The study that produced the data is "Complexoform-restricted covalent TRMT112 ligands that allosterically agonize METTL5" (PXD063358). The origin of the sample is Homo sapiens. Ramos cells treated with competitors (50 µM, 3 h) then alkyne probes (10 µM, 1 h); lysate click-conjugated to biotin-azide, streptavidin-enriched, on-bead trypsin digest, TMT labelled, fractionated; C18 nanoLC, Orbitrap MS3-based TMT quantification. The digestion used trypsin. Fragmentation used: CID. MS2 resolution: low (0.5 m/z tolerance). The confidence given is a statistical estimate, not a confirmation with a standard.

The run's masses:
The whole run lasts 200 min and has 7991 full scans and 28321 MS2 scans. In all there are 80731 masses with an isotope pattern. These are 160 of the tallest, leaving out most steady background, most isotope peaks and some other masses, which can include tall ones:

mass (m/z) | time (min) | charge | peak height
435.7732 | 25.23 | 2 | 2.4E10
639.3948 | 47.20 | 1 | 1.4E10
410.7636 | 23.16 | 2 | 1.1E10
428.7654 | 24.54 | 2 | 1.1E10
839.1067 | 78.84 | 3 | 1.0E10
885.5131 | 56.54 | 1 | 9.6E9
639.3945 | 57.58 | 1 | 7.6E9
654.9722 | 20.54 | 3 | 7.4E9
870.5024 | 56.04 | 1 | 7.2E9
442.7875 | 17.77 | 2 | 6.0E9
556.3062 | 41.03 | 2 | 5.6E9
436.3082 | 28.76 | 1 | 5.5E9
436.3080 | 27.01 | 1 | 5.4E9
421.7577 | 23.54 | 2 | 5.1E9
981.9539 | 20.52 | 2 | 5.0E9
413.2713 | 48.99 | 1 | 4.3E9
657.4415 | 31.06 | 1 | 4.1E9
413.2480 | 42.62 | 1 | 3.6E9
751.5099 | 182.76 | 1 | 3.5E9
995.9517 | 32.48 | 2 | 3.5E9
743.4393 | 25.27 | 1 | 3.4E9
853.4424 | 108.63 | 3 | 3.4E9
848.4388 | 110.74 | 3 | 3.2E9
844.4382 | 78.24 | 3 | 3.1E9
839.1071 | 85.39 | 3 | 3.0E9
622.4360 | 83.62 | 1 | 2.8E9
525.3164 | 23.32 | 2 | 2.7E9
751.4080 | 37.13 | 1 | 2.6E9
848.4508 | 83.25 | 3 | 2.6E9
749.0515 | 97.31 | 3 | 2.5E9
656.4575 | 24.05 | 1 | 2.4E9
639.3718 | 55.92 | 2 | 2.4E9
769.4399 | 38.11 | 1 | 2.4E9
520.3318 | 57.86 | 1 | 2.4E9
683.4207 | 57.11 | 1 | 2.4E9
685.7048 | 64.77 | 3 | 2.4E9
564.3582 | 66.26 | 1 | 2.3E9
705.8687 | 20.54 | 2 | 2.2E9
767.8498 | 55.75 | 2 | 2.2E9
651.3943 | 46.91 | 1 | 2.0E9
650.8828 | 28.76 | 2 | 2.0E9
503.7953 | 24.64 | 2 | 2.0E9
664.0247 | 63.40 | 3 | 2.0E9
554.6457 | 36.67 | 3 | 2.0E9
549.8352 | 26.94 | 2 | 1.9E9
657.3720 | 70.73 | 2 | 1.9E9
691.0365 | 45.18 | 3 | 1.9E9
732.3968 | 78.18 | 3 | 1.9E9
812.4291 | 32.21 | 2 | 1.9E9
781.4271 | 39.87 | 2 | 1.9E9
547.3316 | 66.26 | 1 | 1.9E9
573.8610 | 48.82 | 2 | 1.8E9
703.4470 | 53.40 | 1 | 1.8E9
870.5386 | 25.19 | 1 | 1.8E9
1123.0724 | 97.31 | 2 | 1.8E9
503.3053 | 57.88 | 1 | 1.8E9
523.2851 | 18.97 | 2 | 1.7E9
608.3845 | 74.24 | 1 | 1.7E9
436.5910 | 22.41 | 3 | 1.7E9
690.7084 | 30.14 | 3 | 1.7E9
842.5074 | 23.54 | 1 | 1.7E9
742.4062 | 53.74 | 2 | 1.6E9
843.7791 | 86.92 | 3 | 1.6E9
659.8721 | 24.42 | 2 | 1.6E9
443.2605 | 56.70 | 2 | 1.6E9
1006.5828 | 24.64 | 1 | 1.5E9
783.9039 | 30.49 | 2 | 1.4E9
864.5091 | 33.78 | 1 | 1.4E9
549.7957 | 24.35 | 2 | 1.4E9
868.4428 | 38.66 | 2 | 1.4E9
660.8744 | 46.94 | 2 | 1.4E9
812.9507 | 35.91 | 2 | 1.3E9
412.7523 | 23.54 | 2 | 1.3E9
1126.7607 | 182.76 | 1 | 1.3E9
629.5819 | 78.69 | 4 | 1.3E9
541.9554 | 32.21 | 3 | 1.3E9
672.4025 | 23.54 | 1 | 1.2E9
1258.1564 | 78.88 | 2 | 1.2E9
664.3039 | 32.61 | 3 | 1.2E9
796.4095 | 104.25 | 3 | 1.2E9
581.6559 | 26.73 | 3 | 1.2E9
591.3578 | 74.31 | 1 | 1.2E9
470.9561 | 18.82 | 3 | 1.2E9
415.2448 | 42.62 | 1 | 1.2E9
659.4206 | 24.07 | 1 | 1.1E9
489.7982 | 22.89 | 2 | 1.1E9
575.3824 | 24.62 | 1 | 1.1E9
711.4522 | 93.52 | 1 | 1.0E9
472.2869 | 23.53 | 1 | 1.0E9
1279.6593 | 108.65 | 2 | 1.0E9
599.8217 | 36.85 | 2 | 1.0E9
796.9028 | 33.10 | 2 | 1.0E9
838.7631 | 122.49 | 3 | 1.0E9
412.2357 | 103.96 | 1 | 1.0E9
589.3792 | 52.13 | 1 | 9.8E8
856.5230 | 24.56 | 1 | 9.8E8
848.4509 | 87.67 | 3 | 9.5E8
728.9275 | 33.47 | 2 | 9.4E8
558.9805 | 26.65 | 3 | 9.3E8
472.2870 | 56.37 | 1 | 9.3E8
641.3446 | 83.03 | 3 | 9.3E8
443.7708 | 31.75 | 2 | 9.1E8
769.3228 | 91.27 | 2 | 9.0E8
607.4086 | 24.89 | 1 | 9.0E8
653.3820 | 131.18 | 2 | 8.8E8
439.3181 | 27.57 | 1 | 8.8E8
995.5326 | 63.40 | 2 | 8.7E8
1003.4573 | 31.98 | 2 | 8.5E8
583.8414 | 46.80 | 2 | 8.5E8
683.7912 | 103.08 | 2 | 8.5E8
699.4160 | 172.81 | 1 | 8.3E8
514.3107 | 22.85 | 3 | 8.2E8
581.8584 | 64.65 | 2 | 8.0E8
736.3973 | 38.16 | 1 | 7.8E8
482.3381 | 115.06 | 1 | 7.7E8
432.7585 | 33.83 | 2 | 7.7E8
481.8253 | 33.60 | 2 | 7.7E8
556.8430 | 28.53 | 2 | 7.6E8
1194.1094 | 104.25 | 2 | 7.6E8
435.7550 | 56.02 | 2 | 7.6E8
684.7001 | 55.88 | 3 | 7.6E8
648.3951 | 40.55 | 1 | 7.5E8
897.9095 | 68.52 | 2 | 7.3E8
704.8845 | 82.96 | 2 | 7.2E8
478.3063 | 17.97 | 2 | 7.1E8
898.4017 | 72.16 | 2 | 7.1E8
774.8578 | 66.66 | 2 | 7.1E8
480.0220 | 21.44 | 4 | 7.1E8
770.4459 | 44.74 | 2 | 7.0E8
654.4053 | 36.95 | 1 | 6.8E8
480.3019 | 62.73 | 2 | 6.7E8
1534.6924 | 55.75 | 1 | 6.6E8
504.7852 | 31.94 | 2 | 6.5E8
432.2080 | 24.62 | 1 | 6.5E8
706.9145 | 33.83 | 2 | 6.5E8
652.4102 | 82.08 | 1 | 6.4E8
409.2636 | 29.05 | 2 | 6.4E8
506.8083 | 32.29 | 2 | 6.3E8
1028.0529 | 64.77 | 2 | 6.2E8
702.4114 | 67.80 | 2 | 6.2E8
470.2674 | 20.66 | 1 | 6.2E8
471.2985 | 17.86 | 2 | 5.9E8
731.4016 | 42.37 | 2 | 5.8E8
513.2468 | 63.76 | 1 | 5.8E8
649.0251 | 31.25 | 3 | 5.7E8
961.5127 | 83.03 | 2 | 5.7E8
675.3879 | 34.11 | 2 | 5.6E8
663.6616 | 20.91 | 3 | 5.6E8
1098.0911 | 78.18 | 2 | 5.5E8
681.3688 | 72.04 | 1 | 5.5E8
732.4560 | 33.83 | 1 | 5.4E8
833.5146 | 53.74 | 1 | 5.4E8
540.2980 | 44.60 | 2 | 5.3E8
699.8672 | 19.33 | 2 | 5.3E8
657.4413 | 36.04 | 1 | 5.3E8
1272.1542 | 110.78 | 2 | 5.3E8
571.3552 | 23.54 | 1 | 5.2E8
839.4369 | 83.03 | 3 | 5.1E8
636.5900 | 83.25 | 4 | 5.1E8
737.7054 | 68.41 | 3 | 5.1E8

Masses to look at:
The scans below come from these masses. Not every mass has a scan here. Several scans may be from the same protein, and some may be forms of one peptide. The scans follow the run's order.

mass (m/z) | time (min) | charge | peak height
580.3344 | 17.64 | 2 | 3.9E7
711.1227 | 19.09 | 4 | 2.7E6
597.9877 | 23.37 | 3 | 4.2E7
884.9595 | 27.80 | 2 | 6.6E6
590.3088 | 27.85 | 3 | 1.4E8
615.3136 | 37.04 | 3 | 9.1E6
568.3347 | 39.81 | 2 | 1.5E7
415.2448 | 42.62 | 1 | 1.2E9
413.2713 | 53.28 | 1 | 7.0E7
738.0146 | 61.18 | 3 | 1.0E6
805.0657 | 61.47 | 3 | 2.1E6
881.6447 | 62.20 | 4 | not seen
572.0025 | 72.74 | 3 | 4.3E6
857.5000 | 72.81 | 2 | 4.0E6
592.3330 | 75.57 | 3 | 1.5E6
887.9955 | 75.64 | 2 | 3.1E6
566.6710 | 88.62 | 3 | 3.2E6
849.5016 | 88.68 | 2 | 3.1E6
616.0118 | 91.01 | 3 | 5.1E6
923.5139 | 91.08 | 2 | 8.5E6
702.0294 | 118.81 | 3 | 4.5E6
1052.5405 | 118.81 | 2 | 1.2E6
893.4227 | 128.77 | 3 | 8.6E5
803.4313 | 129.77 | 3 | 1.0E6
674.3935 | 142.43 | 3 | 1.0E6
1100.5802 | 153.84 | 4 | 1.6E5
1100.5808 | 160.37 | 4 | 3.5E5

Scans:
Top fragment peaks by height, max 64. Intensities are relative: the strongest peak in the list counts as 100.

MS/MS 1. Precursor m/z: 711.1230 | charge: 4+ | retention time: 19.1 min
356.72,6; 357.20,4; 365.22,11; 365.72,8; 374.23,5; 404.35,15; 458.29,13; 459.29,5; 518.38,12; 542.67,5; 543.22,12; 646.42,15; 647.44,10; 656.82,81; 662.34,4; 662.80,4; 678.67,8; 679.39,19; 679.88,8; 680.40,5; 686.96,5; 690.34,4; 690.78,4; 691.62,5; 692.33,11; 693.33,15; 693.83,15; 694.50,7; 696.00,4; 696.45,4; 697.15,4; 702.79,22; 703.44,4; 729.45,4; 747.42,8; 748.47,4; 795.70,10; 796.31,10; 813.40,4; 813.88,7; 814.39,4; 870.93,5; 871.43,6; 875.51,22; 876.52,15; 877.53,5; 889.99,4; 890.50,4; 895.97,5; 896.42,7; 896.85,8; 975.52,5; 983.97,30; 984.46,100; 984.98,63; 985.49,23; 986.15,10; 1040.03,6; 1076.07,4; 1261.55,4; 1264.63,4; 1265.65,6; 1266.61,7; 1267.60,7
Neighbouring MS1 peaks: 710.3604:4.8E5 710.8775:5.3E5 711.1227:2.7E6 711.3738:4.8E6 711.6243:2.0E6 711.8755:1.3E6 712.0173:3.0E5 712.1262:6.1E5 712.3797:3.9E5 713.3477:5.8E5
Peptide candidates:
1. [+304.2071]-VNQTQPEDTSGQQK[+304.2071]PHPGER (99%)
Source protein: Protein SLX4IP (SLX4IP, Q5VYV7)
Explained peaks:
| m/z | ion |
|---|---|
| 984.46 | y15++ |
| 656.82 | y15+++ |
| 702.79 | b10++ |
| 875.51 | b5 |
| 646.42 | b3 |
| 693.83 | b10-H2O++ |
| 876.52 | b5 M+1 |
| 404.35 | b1 |
| 458.29 | y4 |
| 518.38 | b2 |
| 692.33 | y6 |
| 795.70 | b12++ or b16+++ |
| 747.42 | b4 |
| 459.29 | y4 M+1 |
| 870.93 | y13++ |
| 748.47 | b4 M+1 |
| 729.45 | b4-H2O |

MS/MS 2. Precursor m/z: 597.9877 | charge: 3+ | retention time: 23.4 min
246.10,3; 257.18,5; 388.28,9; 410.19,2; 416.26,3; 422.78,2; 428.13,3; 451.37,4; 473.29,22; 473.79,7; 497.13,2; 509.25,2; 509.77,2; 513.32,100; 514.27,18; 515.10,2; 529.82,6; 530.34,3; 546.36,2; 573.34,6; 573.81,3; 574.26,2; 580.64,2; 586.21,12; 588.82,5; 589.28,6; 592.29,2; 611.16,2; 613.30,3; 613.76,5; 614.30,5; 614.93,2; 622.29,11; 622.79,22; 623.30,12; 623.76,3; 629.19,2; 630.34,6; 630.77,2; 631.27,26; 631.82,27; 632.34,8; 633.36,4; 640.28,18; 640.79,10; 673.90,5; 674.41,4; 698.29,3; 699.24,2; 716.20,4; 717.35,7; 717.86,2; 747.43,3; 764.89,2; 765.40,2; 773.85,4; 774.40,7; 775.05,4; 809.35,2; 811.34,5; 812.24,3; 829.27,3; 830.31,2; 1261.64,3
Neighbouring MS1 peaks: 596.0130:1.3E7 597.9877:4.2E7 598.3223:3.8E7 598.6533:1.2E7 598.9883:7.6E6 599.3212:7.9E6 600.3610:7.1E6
Peptide candidates:
1. EDNSSNSLK[+304.2071]PGLAR (99%)
Source protein: Transcription regulator protein BACH2 (BACH2, Q9BYV9)
Explained peaks:
| m/z | ion |
|---|---|
| 513.32 | y5 |
| 631.27 | b9-H2O++ |
| 514.27 | y5 M+1 |
| 640.28 | b9++ |
| 573.34 | y8++ |
| 529.82 | y7++ |
| 673.90 | y10++ |
| 257.18 | y5++ |
| 716.20 | b7-H2O |
| 246.10 | y2 |
| 428.13 | b4-H2O |
| 1261.64 | b9-H2O |
| 416.26 | y4 |
| 809.35 | b13++ |
| 629.19 | b6-H2O |

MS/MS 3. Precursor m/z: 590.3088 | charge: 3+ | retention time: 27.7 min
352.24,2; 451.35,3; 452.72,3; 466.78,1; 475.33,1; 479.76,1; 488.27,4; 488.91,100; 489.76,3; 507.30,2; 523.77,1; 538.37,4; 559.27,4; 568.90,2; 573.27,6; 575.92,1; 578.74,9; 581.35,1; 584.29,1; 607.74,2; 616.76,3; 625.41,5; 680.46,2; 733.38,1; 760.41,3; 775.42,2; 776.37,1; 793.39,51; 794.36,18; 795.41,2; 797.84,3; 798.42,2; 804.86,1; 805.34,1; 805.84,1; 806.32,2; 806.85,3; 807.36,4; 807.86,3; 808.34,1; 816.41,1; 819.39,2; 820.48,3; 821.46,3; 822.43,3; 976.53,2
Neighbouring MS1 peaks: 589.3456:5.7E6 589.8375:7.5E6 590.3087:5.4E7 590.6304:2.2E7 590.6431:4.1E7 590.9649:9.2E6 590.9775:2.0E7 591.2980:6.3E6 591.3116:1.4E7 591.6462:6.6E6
Peptide candidates:
1. [+304.2071]-RLEGTDPGTFSER (99%)
Source protein: Transcription regulator protein BACH2 (BACH2, Q9BYV9)
Explained peaks:
| m/z | ion |
|---|---|
| 488.91 | b6++ |
| 793.39 | y7 |
| 794.36 | y7 M+1 |
| 538.37 | y4 |
| 760.41 | b4 |
| 797.84 | b12++ |
| 352.24 | b3++ |
| 976.53 | b6 |

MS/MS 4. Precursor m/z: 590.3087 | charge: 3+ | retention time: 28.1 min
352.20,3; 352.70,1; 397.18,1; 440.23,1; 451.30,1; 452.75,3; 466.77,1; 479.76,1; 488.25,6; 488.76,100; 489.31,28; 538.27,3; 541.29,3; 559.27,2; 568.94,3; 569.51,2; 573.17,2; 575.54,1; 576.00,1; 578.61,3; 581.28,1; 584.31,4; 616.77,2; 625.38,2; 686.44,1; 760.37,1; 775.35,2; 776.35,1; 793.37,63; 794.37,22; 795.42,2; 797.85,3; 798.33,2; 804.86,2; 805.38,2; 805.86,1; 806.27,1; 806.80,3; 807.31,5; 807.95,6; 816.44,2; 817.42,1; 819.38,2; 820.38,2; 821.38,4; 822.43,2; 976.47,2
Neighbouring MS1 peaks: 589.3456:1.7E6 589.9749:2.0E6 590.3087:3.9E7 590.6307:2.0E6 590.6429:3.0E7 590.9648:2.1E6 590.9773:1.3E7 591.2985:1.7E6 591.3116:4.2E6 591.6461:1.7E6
The same precursor as scan 3 and at about the same time. The peaks in common include that scan's b3++, b6, b6++, b12++, y4 and y7.
Peptide candidates:
1. [+304.2071]-RLEGTDPGTFSER (90%)
Source protein: Transcription regulator protein BACH2 (BACH2, Q9BYV9)
Explained peaks:
| m/z | ion |
|---|---|
| 488.76 | b6++ |
| 793.37 | y7 |
| 794.37 | y7 M+1 |
| 352.20 | b3++ |
| 797.85 | b12++ |
| 538.27 | y4 |
| 976.47 | b6 |

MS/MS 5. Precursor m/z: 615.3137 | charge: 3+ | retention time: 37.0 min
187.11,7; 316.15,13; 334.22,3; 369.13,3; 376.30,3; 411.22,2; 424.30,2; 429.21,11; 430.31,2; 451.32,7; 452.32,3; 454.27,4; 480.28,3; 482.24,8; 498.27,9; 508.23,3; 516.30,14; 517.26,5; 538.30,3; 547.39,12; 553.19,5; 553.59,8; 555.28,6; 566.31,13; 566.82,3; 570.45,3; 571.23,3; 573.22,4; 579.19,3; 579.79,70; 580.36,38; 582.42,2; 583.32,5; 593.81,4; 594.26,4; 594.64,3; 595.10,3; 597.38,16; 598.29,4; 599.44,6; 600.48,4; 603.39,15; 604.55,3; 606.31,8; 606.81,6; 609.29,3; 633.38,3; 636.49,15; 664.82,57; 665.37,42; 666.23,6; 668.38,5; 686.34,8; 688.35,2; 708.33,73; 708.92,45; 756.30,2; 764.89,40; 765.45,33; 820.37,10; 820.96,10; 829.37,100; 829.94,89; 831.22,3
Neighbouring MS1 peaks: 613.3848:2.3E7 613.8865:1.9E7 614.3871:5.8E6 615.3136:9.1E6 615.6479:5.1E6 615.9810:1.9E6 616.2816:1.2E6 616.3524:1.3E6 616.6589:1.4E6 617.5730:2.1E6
Peptide candidates:
1. SVELSGLPSTSQQHFAR (90%)
Source protein: Transcription regulator protein BACH2 (BACH2, Q9BYV9)
Explained peaks:
| m/z | ion |
|---|---|
| 829.37 | y15++ |
| 708.33 | y13++ |
| 579.79 | y10++ |
| 664.82 | y12++ |
| 764.89 | y14++ |
| 636.49 | y11++ |
| 516.30 | b5 |
| 316.15 | b3 |
| 547.39 | y15-H2O+++ |
| 429.21 | b4 |
| 820.37 | y15-H2O++ |
| 498.27 | b5-H2O |
| 686.34 | b7 |
| 187.11 | b2 |
| 555.28 | b6-H2O |
| 668.38 | b7-H2O |
| 517.26 | b5 M+1 |
| 573.22 | b6 |
| 411.22 | b4-H2O |
| 430.31 | b4 M+1 |

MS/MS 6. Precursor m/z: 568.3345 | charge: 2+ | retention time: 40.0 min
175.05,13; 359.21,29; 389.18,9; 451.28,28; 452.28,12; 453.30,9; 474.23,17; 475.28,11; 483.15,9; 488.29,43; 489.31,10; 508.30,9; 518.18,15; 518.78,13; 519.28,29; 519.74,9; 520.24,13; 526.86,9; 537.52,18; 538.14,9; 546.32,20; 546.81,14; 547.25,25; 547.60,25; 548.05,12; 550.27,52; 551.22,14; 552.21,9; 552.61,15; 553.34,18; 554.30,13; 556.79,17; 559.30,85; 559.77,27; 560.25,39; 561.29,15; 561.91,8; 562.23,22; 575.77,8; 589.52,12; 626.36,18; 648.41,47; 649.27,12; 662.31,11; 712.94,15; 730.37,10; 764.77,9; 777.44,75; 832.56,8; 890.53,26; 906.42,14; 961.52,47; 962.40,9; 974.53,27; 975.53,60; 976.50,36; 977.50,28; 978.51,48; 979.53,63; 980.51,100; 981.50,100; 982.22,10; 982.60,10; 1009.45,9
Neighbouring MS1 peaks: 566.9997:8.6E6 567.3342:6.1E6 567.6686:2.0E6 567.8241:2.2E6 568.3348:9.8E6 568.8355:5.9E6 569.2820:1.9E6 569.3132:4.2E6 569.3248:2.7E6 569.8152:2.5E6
Peptide candidates:
1. [+304.2071]-TIEELAR (85%)
2. [+304.2071]-TLEEAIR (10%)
Source protein: Terminal uridylyltransferase 7 (TUT7, Q5VYS8) (or a close relative)
Explained peaks (best match):
| m/z | ion |
|---|---|
| 559.30 | precursor-H2O++ |
| 777.44 | b4 |
| 648.41 | b3 |
| 961.52 | b6 |
| 488.29 | y4 |
| 359.21 | y3 |
| 519.28 | b2 |
| 890.53 | b5 |
| 175.05 | y1 |
| 649.27 | b3 M+1 |
| 489.31 | y4 M+1 |
| 730.37 | y6 |
| 962.40 | b6 M+1 |

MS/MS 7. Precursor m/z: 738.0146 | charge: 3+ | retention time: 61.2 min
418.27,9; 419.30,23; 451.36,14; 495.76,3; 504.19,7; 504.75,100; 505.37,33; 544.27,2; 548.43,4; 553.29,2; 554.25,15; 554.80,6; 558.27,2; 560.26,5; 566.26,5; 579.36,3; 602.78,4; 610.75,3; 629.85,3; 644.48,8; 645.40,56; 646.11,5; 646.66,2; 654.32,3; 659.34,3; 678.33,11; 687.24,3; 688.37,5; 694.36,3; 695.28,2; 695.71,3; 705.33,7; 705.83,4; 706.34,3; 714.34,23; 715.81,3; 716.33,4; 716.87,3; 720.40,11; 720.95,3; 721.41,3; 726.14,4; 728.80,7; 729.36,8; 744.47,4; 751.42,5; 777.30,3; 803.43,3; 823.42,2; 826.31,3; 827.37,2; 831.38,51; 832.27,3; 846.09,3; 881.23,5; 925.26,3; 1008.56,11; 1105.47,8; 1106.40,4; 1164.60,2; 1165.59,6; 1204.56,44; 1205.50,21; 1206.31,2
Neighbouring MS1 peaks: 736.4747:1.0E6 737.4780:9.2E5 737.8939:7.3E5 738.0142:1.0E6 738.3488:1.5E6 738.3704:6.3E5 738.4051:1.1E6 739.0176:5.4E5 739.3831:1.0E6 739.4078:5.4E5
Peptide candidates:
1. [+42.0106]-MDYSHQTSLVPC[+57.0215]GQDK[+304.2071] (99%)
Source protein: Ras association domain-containing protein 2 (RASSF2, P50749)
Explained peaks:
| m/z | ion |
|---|---|
| 504.75 | y6++ |
| 645.40 | y9-H2O++ |
| 1204.56 | b10 |
| 1205.50 | b10 M+1 |
| 554.25 | y7++ |
| 451.36 | y1 |
| 1008.56 | y6 |
| 1105.47 | b9 |
| 751.42 | y4 |
| 1106.40 | b9 M+1 |
| 602.78 | b10++ |
| 694.36 | y3 |
| 654.32 | y9++ |

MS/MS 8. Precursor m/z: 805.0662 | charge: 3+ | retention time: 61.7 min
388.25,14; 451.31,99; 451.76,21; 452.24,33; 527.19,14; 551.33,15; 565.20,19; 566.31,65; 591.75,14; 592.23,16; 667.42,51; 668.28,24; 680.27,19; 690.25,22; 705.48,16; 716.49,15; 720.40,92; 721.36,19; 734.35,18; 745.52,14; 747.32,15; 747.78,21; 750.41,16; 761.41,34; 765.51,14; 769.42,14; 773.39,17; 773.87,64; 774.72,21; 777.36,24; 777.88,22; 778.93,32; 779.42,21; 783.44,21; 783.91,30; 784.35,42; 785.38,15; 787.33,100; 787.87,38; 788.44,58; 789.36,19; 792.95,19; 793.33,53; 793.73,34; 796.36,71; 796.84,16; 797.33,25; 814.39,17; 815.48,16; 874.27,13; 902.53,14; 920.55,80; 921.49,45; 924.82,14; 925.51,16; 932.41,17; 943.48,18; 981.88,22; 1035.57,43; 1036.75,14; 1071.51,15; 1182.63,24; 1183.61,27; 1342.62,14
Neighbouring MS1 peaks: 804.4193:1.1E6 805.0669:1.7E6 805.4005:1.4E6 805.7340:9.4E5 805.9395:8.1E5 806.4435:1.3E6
Peptide candidates:
1. [+304.2071]-SQTVTVDFC[+57.0215]QEM[+15.9949]TDK[+304.2071] (99%)
Source protein: Transcription regulator protein BACH2 (BACH2, Q9BYV9)
Explained peaks:
| m/z | ion |
|---|---|
| 451.31 | y1 |
| 720.40 | b4 |
| 920.55 | b6 |
| 566.31 | y2 |
| 667.42 | y3 |
| 921.49 | b6 M+1 |
| 1035.57 | b7 |
| 1182.63 | b8 |
| 668.28 | y3 M+1 |
| 981.88 | b14++ |
| 747.78 | y9++ |
| 721.36 | b4 M+1 |
| 943.48 | y5 |
| 814.39 | y4 |
| 796.84 | y10++ |
| 1071.51 | y6 |
| 1036.75 | b7 M+1 |
| 902.53 | b6-H2O |
| 591.75 | b8++ |
| 1342.62 | b9 |

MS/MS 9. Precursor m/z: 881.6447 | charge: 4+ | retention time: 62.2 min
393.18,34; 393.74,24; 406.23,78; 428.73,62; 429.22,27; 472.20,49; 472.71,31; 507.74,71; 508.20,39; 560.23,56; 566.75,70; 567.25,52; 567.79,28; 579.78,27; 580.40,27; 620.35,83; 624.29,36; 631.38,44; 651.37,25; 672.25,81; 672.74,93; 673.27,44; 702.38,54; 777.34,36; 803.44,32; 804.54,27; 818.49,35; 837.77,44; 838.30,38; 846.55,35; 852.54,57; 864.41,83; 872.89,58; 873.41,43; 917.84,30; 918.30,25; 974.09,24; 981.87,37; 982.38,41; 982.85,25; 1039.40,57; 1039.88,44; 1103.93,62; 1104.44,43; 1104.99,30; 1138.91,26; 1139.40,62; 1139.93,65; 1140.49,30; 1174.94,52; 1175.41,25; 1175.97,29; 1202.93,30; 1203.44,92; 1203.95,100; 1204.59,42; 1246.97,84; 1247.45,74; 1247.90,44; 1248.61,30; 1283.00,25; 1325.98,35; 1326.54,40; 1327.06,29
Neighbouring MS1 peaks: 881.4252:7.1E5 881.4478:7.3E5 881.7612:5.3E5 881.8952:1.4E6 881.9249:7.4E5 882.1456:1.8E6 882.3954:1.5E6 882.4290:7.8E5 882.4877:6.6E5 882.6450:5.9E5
Peptide candidates:
1. [+304.2071]-TPGAATASASGAAEDGAC[+57.0215]GC[+57.0215]LPNPGTFEEC[+57.0215]HR (99%)
Source protein: Mitochondrial import receptor subunit TOM40 homolog (TOMM40, O96008)
Explained peaks:
| m/z | ion |
|---|---|
| 1203.44 | y22++ |
| 1246.97 | y23++ |
| 406.23 | b1 |
| 1103.93 | y19++ |
| 1039.40 | y18++ |
| 560.23 | b3 |
| 702.38 | b5 |
| 1174.94 | y21++ |
| 472.20 | y3 |
| 631.38 | b4 |
| 981.87 | y17++ |
| 1325.98 | y25++ |
| 803.44 | b6 |
| 1138.91 | y20++ |

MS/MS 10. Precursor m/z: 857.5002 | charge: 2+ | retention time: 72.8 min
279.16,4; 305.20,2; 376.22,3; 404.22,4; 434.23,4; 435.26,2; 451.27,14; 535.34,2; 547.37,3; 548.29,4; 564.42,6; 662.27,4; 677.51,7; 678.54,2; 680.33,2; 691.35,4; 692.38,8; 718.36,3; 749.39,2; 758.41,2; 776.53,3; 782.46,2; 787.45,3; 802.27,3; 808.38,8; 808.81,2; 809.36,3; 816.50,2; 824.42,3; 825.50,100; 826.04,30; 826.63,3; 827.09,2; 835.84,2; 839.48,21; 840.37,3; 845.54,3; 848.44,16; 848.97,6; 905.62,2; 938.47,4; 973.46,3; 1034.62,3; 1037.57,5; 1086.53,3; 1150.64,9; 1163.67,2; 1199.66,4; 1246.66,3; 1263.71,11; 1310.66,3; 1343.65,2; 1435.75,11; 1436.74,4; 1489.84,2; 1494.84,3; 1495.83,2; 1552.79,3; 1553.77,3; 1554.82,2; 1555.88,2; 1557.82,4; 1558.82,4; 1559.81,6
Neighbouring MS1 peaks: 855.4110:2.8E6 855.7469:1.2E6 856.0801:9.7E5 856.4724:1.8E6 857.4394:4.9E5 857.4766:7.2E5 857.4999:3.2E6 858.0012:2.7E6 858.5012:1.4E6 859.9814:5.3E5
Peptide candidates:
1. [+304.2071]-VM[+15.9949]EEEVLIK[+304.2071] (99%)
Source protein: ATR-interacting protein (ATRIP, Q8WXE1)
Explained peaks:
| m/z | ion |
|---|---|
| 848.44 | precursor-H2O++ |
| 451.27 | y1 |
| 1263.71 | b8 |
| 1150.64 | b7 |
| 677.51 | y3 |
| 564.42 | y2 |
| 1037.57 | b6 |
| 404.22 | b1 |
| 434.23 | y1-NH3 |
| 938.47 | b5 |
| 1310.66 | y8 |
| 776.53 | y4 |
| 1034.62 | y6 |
| 376.22 | a1 |
| 547.37 | y2-NH3 |
| 680.33 | b3 |
| 905.62 | y5 |
| 678.54 | y3 M+1 |
| 1163.67 | y7 |

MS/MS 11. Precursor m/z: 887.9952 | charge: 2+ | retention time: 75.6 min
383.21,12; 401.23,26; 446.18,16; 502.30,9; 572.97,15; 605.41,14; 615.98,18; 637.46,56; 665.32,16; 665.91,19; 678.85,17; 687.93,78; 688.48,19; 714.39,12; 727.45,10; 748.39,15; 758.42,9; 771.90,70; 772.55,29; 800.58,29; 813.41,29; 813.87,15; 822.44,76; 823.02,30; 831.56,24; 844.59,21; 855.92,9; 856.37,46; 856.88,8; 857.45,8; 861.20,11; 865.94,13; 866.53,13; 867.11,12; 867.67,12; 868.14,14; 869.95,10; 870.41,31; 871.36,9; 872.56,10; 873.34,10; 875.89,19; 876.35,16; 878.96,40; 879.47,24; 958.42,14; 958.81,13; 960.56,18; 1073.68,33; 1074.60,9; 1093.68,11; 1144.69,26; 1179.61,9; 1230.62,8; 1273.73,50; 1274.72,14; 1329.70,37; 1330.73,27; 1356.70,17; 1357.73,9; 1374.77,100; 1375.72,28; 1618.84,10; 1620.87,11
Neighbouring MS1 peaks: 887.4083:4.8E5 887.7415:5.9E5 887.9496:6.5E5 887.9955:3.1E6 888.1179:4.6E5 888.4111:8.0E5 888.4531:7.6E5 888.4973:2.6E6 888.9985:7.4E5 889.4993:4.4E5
Peptide candidates:
1. [+304.2071]-QRLEEIAETPATI (99%)
Source protein: Ras association domain-containing protein 2 (RASSF2, P50749)
Explained peaks:
| m/z | ion |
|---|---|
| 1374.77 | b9 |
| 687.93 | b9++ |
| 822.44 | b12++ |
| 771.90 | b11++ |
| 637.46 | b8++ |
| 1273.73 | b8 |
| 878.96 | precursor-H2O++ |
| 1073.68 | b6 or y10 |
| 813.41 | b4-H2O |
| 1375.72 | b9 M+1 |
| 401.23 | y4 |
| 1144.69 | b7 |
| 831.56 | b4 |
| 960.56 | b5 |
| 1356.70 | b9-H2O |
| 572.97 | b7++ |
| 1274.72 | b8 M+1 |
| 383.21 | y4-H2O |
| 502.30 | y5 |

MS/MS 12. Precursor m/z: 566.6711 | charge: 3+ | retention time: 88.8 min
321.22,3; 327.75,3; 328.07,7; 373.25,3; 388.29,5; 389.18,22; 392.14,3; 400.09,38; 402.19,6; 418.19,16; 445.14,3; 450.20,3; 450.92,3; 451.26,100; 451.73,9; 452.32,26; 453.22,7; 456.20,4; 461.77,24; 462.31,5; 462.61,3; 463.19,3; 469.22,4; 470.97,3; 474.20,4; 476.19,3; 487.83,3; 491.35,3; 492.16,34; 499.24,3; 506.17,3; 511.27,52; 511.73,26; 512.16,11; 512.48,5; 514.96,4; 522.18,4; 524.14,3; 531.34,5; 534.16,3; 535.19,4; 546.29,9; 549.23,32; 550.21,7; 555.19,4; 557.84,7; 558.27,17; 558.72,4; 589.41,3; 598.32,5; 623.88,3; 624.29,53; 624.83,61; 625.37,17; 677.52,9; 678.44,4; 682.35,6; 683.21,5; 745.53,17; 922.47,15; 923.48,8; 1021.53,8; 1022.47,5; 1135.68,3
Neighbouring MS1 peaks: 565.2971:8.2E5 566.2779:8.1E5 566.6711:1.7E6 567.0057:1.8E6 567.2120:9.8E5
Relative to scan 10, the neutral mass is about 15.99 Da lighter. Recurring here: that scan's y1 and y3. Moved by the same mass: that scan's b5 to 922.47, b6 to 1021.53.
Peptide candidates:
1. [+304.2071]-VMEEEVLIK[+304.2071] (98%)
Source protein: ATR-interacting protein (ATRIP, Q8WXE1)
Explained peaks:
| m/z | ion |
|---|---|
| 451.26 | y1 |
| 624.83 | b8++ |
| 511.27 | b6++ |
| 461.77 | b5++ |
| 389.18 | y4++ |
| 922.47 | b5 |
| 677.52 | y3 |
| 923.48 | b5 M+1 |
| 1021.53 | b6 |
| 1022.47 | b6 M+1 |
| 678.44 | y3 M+1 |

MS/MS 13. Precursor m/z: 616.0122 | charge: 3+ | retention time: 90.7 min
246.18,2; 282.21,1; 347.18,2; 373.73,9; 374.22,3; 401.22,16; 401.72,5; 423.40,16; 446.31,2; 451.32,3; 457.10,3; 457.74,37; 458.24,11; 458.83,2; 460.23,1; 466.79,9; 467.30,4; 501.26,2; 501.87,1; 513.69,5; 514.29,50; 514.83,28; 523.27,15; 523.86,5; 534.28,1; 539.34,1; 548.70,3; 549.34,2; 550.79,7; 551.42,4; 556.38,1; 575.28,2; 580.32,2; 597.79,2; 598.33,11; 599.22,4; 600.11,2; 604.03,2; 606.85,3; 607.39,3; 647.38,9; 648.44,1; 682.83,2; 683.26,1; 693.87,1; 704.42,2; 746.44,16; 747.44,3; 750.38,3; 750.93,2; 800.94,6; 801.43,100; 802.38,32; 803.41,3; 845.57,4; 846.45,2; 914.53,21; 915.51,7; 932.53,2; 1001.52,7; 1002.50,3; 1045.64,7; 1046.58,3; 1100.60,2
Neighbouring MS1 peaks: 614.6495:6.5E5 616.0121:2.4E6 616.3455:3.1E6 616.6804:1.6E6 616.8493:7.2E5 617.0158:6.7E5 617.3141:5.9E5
Peptide candidates:
1. [+304.2071]-NDLVVSLPEEVTAR (99%)
Source protein: Transcription regulator protein BACH2 (BACH2, Q9BYV9)
Explained peaks:
| m/z | ion |
|---|---|
| 801.43 | y7 |
| 514.29 | b7-H2O++ |
| 457.74 | y8++ |
| 802.38 | y7 M+1 |
| 914.53 | y8 |
| 401.22 | y7++ |
| 746.44 | b4 |
| 423.40 | b5++ |
| 523.27 | b7++ |
| 466.79 | b6++ |
| 647.38 | b3 |
| 373.73 | b4++ |
| 1045.64 | b7 |
| 550.79 | y10++ |
| 1001.52 | y9 |
| 800.94 | b12++ |
| 845.57 | b5 |
| 747.44 | b4 M+1 |
| 750.38 | b11++ |
| 1046.58 | b7 M+1 |
| 1002.50 | y9 M+1 |
| 347.18 | y3 |
| 1100.60 | y10 |
| 246.18 | y2 |
| 501.26 | y9++ |
| 575.28 | y5 |
| 846.45 | b5 M+1 |
| 648.44 | b3 M+1 |

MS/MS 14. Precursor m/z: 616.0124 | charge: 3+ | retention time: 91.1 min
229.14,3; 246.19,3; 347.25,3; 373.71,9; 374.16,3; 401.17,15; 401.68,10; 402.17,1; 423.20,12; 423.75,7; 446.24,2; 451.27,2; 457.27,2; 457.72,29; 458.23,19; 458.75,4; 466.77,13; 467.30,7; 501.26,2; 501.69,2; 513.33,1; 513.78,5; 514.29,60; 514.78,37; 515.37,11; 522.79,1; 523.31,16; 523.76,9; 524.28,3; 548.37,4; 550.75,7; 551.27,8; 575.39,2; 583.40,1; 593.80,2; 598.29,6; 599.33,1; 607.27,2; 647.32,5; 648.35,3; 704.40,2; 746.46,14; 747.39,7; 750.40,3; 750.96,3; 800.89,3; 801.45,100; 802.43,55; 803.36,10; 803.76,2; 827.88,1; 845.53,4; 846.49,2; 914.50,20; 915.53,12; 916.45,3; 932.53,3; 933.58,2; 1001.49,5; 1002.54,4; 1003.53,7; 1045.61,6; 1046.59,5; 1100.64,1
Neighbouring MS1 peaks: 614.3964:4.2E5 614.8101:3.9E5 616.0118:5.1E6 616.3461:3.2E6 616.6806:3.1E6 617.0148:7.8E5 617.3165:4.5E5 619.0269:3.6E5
Same precursor as scan 13 and at about the same time. Recurring here: scan 13's y3, y7, y7++, y8, y8++, y9, y10 and y10++.
Peptide candidates:
1. [+304.2071]-NDLVVSLPEEVTAR (99%)
Source protein: Transcription regulator protein BACH2 (BACH2, Q9BYV9)
Explained peaks:
| m/z | ion |
|---|---|
| 801.45 | y7 |
| 514.29 | b7-H2O++ |
| 802.43 | y7 M+1 |
| 457.72 | y8++ |
| 914.50 | y8 |
| 523.31 | b7++ |
| 401.17 | y7++ |
| 746.46 | b4 |
| 466.77 | b6++ |
| 423.20 | b5++ |
| 373.71 | b4++ |
| 747.39 | b4 M+1 |
| 550.75 | y10++ |
| 1045.61 | b7 |
| 647.32 | b3 |
| 1001.49 | y9 |
| 1046.59 | b7 M+1 |
| 1002.54 | y9 M+1 |
| 845.53 | b5 |
| 229.14 | y2-NH3 |
| 648.35 | b3 M+1 |
| 800.89 | b12++ |
| 932.53 | b6 |
| 347.25 | y3 |
| 750.40 | b11++ |
| 246.19 | y2 |
| 846.49 | b5 M+1 |
| 933.58 | b6 M+1 |
| 1100.64 | y10 |

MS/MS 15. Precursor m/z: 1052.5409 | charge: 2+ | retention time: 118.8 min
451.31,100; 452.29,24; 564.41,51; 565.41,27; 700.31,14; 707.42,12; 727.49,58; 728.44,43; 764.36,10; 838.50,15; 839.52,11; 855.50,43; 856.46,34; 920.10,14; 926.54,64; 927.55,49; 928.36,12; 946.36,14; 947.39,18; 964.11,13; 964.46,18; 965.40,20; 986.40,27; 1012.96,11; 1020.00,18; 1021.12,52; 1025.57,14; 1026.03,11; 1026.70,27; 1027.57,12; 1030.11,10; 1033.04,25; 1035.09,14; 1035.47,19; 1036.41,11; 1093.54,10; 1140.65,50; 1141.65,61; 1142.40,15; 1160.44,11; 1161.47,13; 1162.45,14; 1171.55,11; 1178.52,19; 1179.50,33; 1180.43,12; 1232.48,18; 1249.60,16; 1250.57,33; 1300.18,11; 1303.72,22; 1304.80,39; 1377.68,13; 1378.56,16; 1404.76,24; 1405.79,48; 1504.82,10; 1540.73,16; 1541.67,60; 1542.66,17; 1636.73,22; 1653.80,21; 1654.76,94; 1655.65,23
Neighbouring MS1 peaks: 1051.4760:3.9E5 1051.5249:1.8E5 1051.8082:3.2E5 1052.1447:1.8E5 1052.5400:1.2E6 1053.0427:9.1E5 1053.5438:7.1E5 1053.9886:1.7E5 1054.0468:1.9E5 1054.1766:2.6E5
Peptide candidates:
1. DQVEEVTYDVAQYIK[+304.2071] (99%)
Source protein: Ras association domain-containing protein 2 (RASSF2, P50749)
Explained peaks:
| m/z | ion |
|---|---|
| 451.31 | y1 |
| 926.54 | y5 |
| 727.49 | y3 |
| 564.41 | y2 |
| 1140.65 | y7 |
| 927.55 | y5 M+1 |
| 855.50 | y4 |
| 1404.76 | y9 |
| 452.29 | y1 M+1 |
| 1303.72 | y8 |
| 1636.73 | b14-NH3 |
| 1653.80 | b14 |
| 1178.52 | b10 |
| 1232.48 | b11-NH3 |
| 947.39 | b8-NH3 |
| 964.46 | b8 |
| 1540.73 | b13 |
| 1249.60 | b11 |
| 838.50 | y4-NH3 |
| 946.36 | b8-H2O |
| 700.31 | b6 |
| 1025.57 | y6 |
| 1161.47 | b10-NH3 |
| 1377.68 | b12 |
| 1160.44 | b10-H2O |

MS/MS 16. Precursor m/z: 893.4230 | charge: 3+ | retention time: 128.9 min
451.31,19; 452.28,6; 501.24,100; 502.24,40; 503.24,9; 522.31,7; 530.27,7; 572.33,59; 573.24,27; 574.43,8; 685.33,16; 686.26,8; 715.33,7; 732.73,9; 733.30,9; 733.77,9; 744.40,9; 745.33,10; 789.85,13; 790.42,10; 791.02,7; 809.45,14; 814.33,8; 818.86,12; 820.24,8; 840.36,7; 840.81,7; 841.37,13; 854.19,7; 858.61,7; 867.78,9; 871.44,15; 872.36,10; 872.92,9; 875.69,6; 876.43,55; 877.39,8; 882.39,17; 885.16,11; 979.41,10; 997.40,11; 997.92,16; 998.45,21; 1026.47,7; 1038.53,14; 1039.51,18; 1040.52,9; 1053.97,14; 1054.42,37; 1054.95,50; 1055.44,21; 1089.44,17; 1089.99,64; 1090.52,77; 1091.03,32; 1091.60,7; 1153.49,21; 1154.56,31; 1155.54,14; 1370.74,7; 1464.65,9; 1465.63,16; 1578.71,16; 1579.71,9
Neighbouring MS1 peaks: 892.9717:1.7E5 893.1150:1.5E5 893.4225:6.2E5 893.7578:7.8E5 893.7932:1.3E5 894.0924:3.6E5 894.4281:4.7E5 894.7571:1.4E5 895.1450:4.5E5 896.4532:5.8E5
Peptide candidates:
1. [+304.2071]-M[+15.9949]EYFFDPDVLTEGELAPNDR (99%)
Source protein: Terminal uridylyltransferase 7 (TUT7, Q5VYS8)
Explained peaks:
| m/z | ion |
|---|---|
| 501.24 | y4 |
| 1089.99 | b16++ |
| 572.33 | y5 |
| 502.24 | y4 M+1 |
| 1054.42 | b15++ |
| 573.24 | y5 M+1 |
| 1153.49 | b6 |
| 997.92 | b14++ |
| 685.33 | y6 |
| 871.44 | y8 |
| 1038.53 | b5 |
| 789.85 | b10++ |
| 872.36 | y8 M+1 |
| 744.40 | b3 |
| 1464.65 | b9 |
| 686.26 | y6 M+1 |
| 814.33 | y7 |
| 715.33 | y13++ |
| 840.36 | b11++ |
| 452.28 | b1 |

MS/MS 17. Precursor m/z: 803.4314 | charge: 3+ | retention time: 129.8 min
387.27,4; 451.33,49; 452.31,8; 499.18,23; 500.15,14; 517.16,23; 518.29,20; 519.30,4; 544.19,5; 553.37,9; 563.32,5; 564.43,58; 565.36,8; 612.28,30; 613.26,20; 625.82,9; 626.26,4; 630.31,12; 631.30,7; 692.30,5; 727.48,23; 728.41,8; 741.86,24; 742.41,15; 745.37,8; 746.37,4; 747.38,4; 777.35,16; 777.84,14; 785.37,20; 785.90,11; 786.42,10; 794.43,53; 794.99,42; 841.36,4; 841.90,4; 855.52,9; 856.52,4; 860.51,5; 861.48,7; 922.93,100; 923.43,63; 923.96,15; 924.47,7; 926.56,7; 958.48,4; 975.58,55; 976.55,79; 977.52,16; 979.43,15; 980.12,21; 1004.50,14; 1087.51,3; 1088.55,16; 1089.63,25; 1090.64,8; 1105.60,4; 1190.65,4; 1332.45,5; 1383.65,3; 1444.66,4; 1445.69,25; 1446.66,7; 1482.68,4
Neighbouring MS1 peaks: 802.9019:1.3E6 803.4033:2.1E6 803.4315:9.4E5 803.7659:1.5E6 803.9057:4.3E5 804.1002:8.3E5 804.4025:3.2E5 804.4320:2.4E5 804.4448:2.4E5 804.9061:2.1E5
Against scan 15, this peptide measures about 304.21 Da heavier. The peaks in common include that scan's y1, y2, y3, y4 and y5. Moved by the same mass: scan 15's b6 to 1004.50, b10 to 1482.68.
Peptide candidates:
1. [+304.2071]-DQVEEVTYDVAQYIK[+304.2071] (99%)
Source protein: Ras association domain-containing protein 2 (RASSF2, P50749)
Explained peaks:
| m/z | ion |
|---|---|
| 922.93 | b13++ |
| 976.55 | a6 |
| 564.43 | y2 |
| 451.33 | y1 |
| 741.86 | b10++ |
| 727.48 | y3 |
| 777.35 | b11++ |
| 979.43 | b14++ |
| 1004.50 | b6 |
| 630.31 | b3-NH3 |
| 625.82 | b8-H2O++ |
| 855.52 | y4 |
| 553.37 | b7++ |
| 728.41 | y3 M+1 |
| 452.31 | y1 M+1 |
| 565.36 | y2 M+1 |
| 926.56 | y5 |
| 631.30 | b3-NH3 M+1 |
| 692.30 | b9++ |
| 1105.60 | b7 |
| 856.52 | y4 M+1 |
| 1482.68 | b10 |
| 841.36 | b12++ |
| 1383.65 | b9 |
| 1087.51 | b7-H2O |

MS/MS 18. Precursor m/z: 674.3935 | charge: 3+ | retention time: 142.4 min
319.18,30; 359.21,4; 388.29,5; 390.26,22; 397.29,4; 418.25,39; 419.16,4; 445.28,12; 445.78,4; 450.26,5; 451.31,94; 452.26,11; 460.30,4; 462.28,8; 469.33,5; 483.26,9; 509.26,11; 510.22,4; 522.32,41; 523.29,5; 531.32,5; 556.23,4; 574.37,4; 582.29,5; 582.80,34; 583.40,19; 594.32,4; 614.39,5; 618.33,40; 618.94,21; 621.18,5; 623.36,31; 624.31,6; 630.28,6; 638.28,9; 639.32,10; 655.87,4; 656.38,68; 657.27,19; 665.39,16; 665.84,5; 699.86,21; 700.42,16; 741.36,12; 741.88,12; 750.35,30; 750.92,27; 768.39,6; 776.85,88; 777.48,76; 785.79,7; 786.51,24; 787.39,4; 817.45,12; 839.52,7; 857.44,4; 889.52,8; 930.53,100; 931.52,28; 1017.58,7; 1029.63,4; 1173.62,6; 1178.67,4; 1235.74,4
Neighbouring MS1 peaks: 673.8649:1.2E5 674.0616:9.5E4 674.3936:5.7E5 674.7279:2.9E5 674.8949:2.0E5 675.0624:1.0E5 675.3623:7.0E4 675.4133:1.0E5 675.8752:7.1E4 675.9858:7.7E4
Peptide candidates:
1. [+304.2071]-GFGPLLQFAYTAK[+304.2071] (99%)
Source protein: Transcription regulator protein BACH2 (BACH2, Q9BYV9)
Explained peaks:
| m/z | ion |
|---|---|
| 451.31 | y1 |
| 776.85 | b12-H2O++ |
| 522.32 | y2 |
| 618.33 | b9++ |
| 582.80 | b8++ |
| 623.36 | y3 |
| 750.35 | b11++ |
| 786.51 | y4 |
| 699.86 | b10++ |
| 445.28 | b6++ |
| 741.36 | b11-H2O++ |
| 452.26 | y1 M+1 |
| 509.26 | b2 |
| 889.52 | b6 |
| 839.52 | y5-H2O |
| 1017.58 | b7 |
| 768.39 | y4-H2O |
| 624.31 | y3 M+1 |
| 523.29 | y2 M+1 |
| 614.39 | y8-H2O++ |
| 1235.74 | b9 |
| 510.22 | b2 M+1 |
| 857.44 | y5 |
| 787.39 | y4 M+1 |

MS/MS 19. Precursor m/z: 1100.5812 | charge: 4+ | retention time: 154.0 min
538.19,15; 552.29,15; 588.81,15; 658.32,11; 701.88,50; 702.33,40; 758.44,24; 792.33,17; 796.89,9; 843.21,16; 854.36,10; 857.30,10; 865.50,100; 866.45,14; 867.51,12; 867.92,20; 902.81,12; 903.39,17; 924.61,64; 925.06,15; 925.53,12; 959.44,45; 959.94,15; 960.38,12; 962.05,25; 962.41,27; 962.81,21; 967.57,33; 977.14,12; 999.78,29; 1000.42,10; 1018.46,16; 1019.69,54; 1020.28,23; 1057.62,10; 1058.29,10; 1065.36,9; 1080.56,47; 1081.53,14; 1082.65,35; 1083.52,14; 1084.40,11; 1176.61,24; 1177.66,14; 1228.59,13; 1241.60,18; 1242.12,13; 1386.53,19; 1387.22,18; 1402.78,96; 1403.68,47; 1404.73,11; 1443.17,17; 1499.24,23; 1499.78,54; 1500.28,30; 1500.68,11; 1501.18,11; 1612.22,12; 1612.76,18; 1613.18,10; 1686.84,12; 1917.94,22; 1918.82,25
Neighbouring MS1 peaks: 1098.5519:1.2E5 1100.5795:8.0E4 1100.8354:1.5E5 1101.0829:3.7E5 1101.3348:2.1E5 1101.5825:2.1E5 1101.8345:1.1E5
Peptide candidates:
1. DQMLPEPISFEAAAIPVAEK[+304.2071]EEALLPEPDVPTDTK[+304.2071] (90%)
Source protein: Transcription regulator protein BACH2 (BACH2, Q9BYV9)
Explained peaks:
| m/z | ion |
|---|---|
| 865.50 | y5 |
| 1402.78 | y10 |
| 1499.78 | b25++ |
| 701.88 | y10++ |
| 1403.68 | y10 M+1 |
| 967.57 | y21+++ |
| 758.44 | y11++ |
| 1176.61 | y8 |
| 1386.53 | b23++ or y33+++ |
| 1443.17 | b24++ |
| 588.81 | y8++ |
| 552.29 | y2 |
| 1177.66 | y8 M+1 |
| 866.45 | y5 M+1 |

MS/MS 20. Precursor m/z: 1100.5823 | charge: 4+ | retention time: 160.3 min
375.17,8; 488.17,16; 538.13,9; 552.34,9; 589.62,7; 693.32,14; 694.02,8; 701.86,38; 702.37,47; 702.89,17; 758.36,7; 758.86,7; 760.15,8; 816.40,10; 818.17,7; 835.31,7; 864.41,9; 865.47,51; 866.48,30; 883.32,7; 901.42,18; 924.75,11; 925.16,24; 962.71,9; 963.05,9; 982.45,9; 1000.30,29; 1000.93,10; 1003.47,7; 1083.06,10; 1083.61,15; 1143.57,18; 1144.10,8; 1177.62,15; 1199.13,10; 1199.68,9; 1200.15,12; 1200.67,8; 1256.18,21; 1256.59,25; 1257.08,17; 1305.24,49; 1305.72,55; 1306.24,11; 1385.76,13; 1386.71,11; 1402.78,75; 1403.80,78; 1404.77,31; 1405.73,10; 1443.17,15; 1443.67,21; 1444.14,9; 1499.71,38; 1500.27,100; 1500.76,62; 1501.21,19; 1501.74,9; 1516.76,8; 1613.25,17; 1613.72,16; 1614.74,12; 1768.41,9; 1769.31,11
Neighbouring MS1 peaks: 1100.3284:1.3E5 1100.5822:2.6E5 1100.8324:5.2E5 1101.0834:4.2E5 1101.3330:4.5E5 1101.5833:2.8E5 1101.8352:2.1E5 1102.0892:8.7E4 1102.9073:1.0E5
Same precursor as scan 19, but 6 min later. Recurring here: that scan's b24++, b25++, y2, y5, y10, y10++ and y11++.
Peptide candidates:
1. DQMLPEPISFEAAAIPVAEK[+304.2071]EEALLPEPDVPTDTK[+304.2071] (90%)
Source protein: Transcription regulator protein BACH2 (BACH2, Q9BYV9)
Explained peaks:
| m/z | ion |
|---|---|
| 1403.80 | y10 M+1 |
| 1402.78 | y10 |
| 1500.76 | b14 |
| 1305.72 | y9 |
| 865.47 | y5 |
| 702.37 | y10++ |
| 1499.71 | b25++ |
| 866.48 | y5 M+1 |
| 488.17 | b4 |
| 1613.72 | b15 |
| 1443.17 | b24++ |
| 1614.74 | b15 M+1 |
| 864.41 | y18+++ |
| 552.34 | y2 |
| 1768.41 | b30++ |
| 375.17 | b3 |
| 758.86 | y11++ |

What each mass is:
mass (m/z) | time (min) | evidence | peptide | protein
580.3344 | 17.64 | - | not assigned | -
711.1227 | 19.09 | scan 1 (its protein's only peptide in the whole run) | [+304.2071]-VNQTQPEDTSGQQK[+304.2071]PHPGER | SLX4IP (rests on one peptide)
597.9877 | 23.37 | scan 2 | EDNSSNSLK[+304.2071]PGLAR | BACH2
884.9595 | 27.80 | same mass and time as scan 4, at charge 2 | [+304.2071]-RLEGTDPGTFSER | BACH2
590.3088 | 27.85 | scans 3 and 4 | [+304.2071]-RLEGTDPGTFSER | BACH2
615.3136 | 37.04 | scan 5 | SVELSGLPSTSQQHFAR | BACH2
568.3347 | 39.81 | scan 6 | [+304.2071]-TIEELAR | TUT7 (or a close relative)
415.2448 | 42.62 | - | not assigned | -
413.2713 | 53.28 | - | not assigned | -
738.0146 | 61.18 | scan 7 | [+42.0106]-MDYSHQTSLVPC[+57.0215]GQDK[+304.2071] | RASSF2
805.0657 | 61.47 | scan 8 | [+304.2071]-SQTVTVDFC[+57.0215]QEM[+15.9949]TDK[+304.2071] | BACH2
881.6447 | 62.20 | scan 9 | [+304.2071]-TPGAATASASGAAEDGAC[+57.0215]GC[+57.0215]LPNPGTFEEC[+57.0215]HR | TOMM40
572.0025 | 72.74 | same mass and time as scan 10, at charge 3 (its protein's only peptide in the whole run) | [+304.2071]-VM[+15.9949]EEEVLIK[+304.2071] | ATRIP (rests on one peptide)
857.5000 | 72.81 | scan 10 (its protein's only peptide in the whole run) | [+304.2071]-VM[+15.9949]EEEVLIK[+304.2071] | ATRIP (rests on one peptide)
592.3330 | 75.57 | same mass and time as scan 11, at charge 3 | [+304.2071]-QRLEEIAETPATI | RASSF2
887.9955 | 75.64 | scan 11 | [+304.2071]-QRLEEIAETPATI | RASSF2
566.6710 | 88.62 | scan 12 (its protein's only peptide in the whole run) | [+304.2071]-VMEEEVLIK[+304.2071] | ATRIP (rests on one peptide)
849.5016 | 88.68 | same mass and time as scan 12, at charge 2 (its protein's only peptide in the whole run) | [+304.2071]-VMEEEVLIK[+304.2071] | ATRIP (rests on one peptide)
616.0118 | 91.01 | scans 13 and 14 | [+304.2071]-NDLVVSLPEEVTAR | BACH2
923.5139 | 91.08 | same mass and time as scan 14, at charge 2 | [+304.2071]-NDLVVSLPEEVTAR | BACH2
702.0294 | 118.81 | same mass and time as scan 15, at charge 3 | DQVEEVTYDVAQYIK[+304.2071] | RASSF2
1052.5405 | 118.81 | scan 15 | DQVEEVTYDVAQYIK[+304.2071] | RASSF2
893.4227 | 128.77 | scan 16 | [+304.2071]-M[+15.9949]EYFFDPDVLTEGELAPNDR | TUT7
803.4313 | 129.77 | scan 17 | [+304.2071]-DQVEEVTYDVAQYIK[+304.2071] | RASSF2
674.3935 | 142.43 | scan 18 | [+304.2071]-GFGPLLQFAYTAK[+304.2071] | BACH2
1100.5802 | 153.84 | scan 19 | DQMLPEPISFEAAAIPVAEK[+304.2071]EEALLPEPDVPTDTK[+304.2071] | BACH2
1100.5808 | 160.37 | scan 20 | DQMLPEPISFEAAAIPVAEK[+304.2071]EEALLPEPDVPTDTK[+304.2071] | BACH2

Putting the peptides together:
- Scans 2, 3, 4, 5, 8, 13, 14, 18, 19 and 20: 7 peptides of Transcription regulator protein BACH2 (BACH2, Q9BYV9). These scans cover residues 72-98, 183-217, 259-272, 350-366, 795-807 and 815-829 of its 841 residues.
- Scans 6 and 16: 2 peptides of Terminal uridylyltransferase 7 (TUT7, Q5VYS8). These scans cover residues 1079-1085 and 1326-1345 of its 1495 residues. 1 of the peptides could also come from a close relative.
- Scans 7, 11, 15 and 17: 3 peptides of Ras association domain-containing protein 2 (RASSF2, P50749). These scans cover residues 1-16, 263-277 and 314-326 of its 326 residues.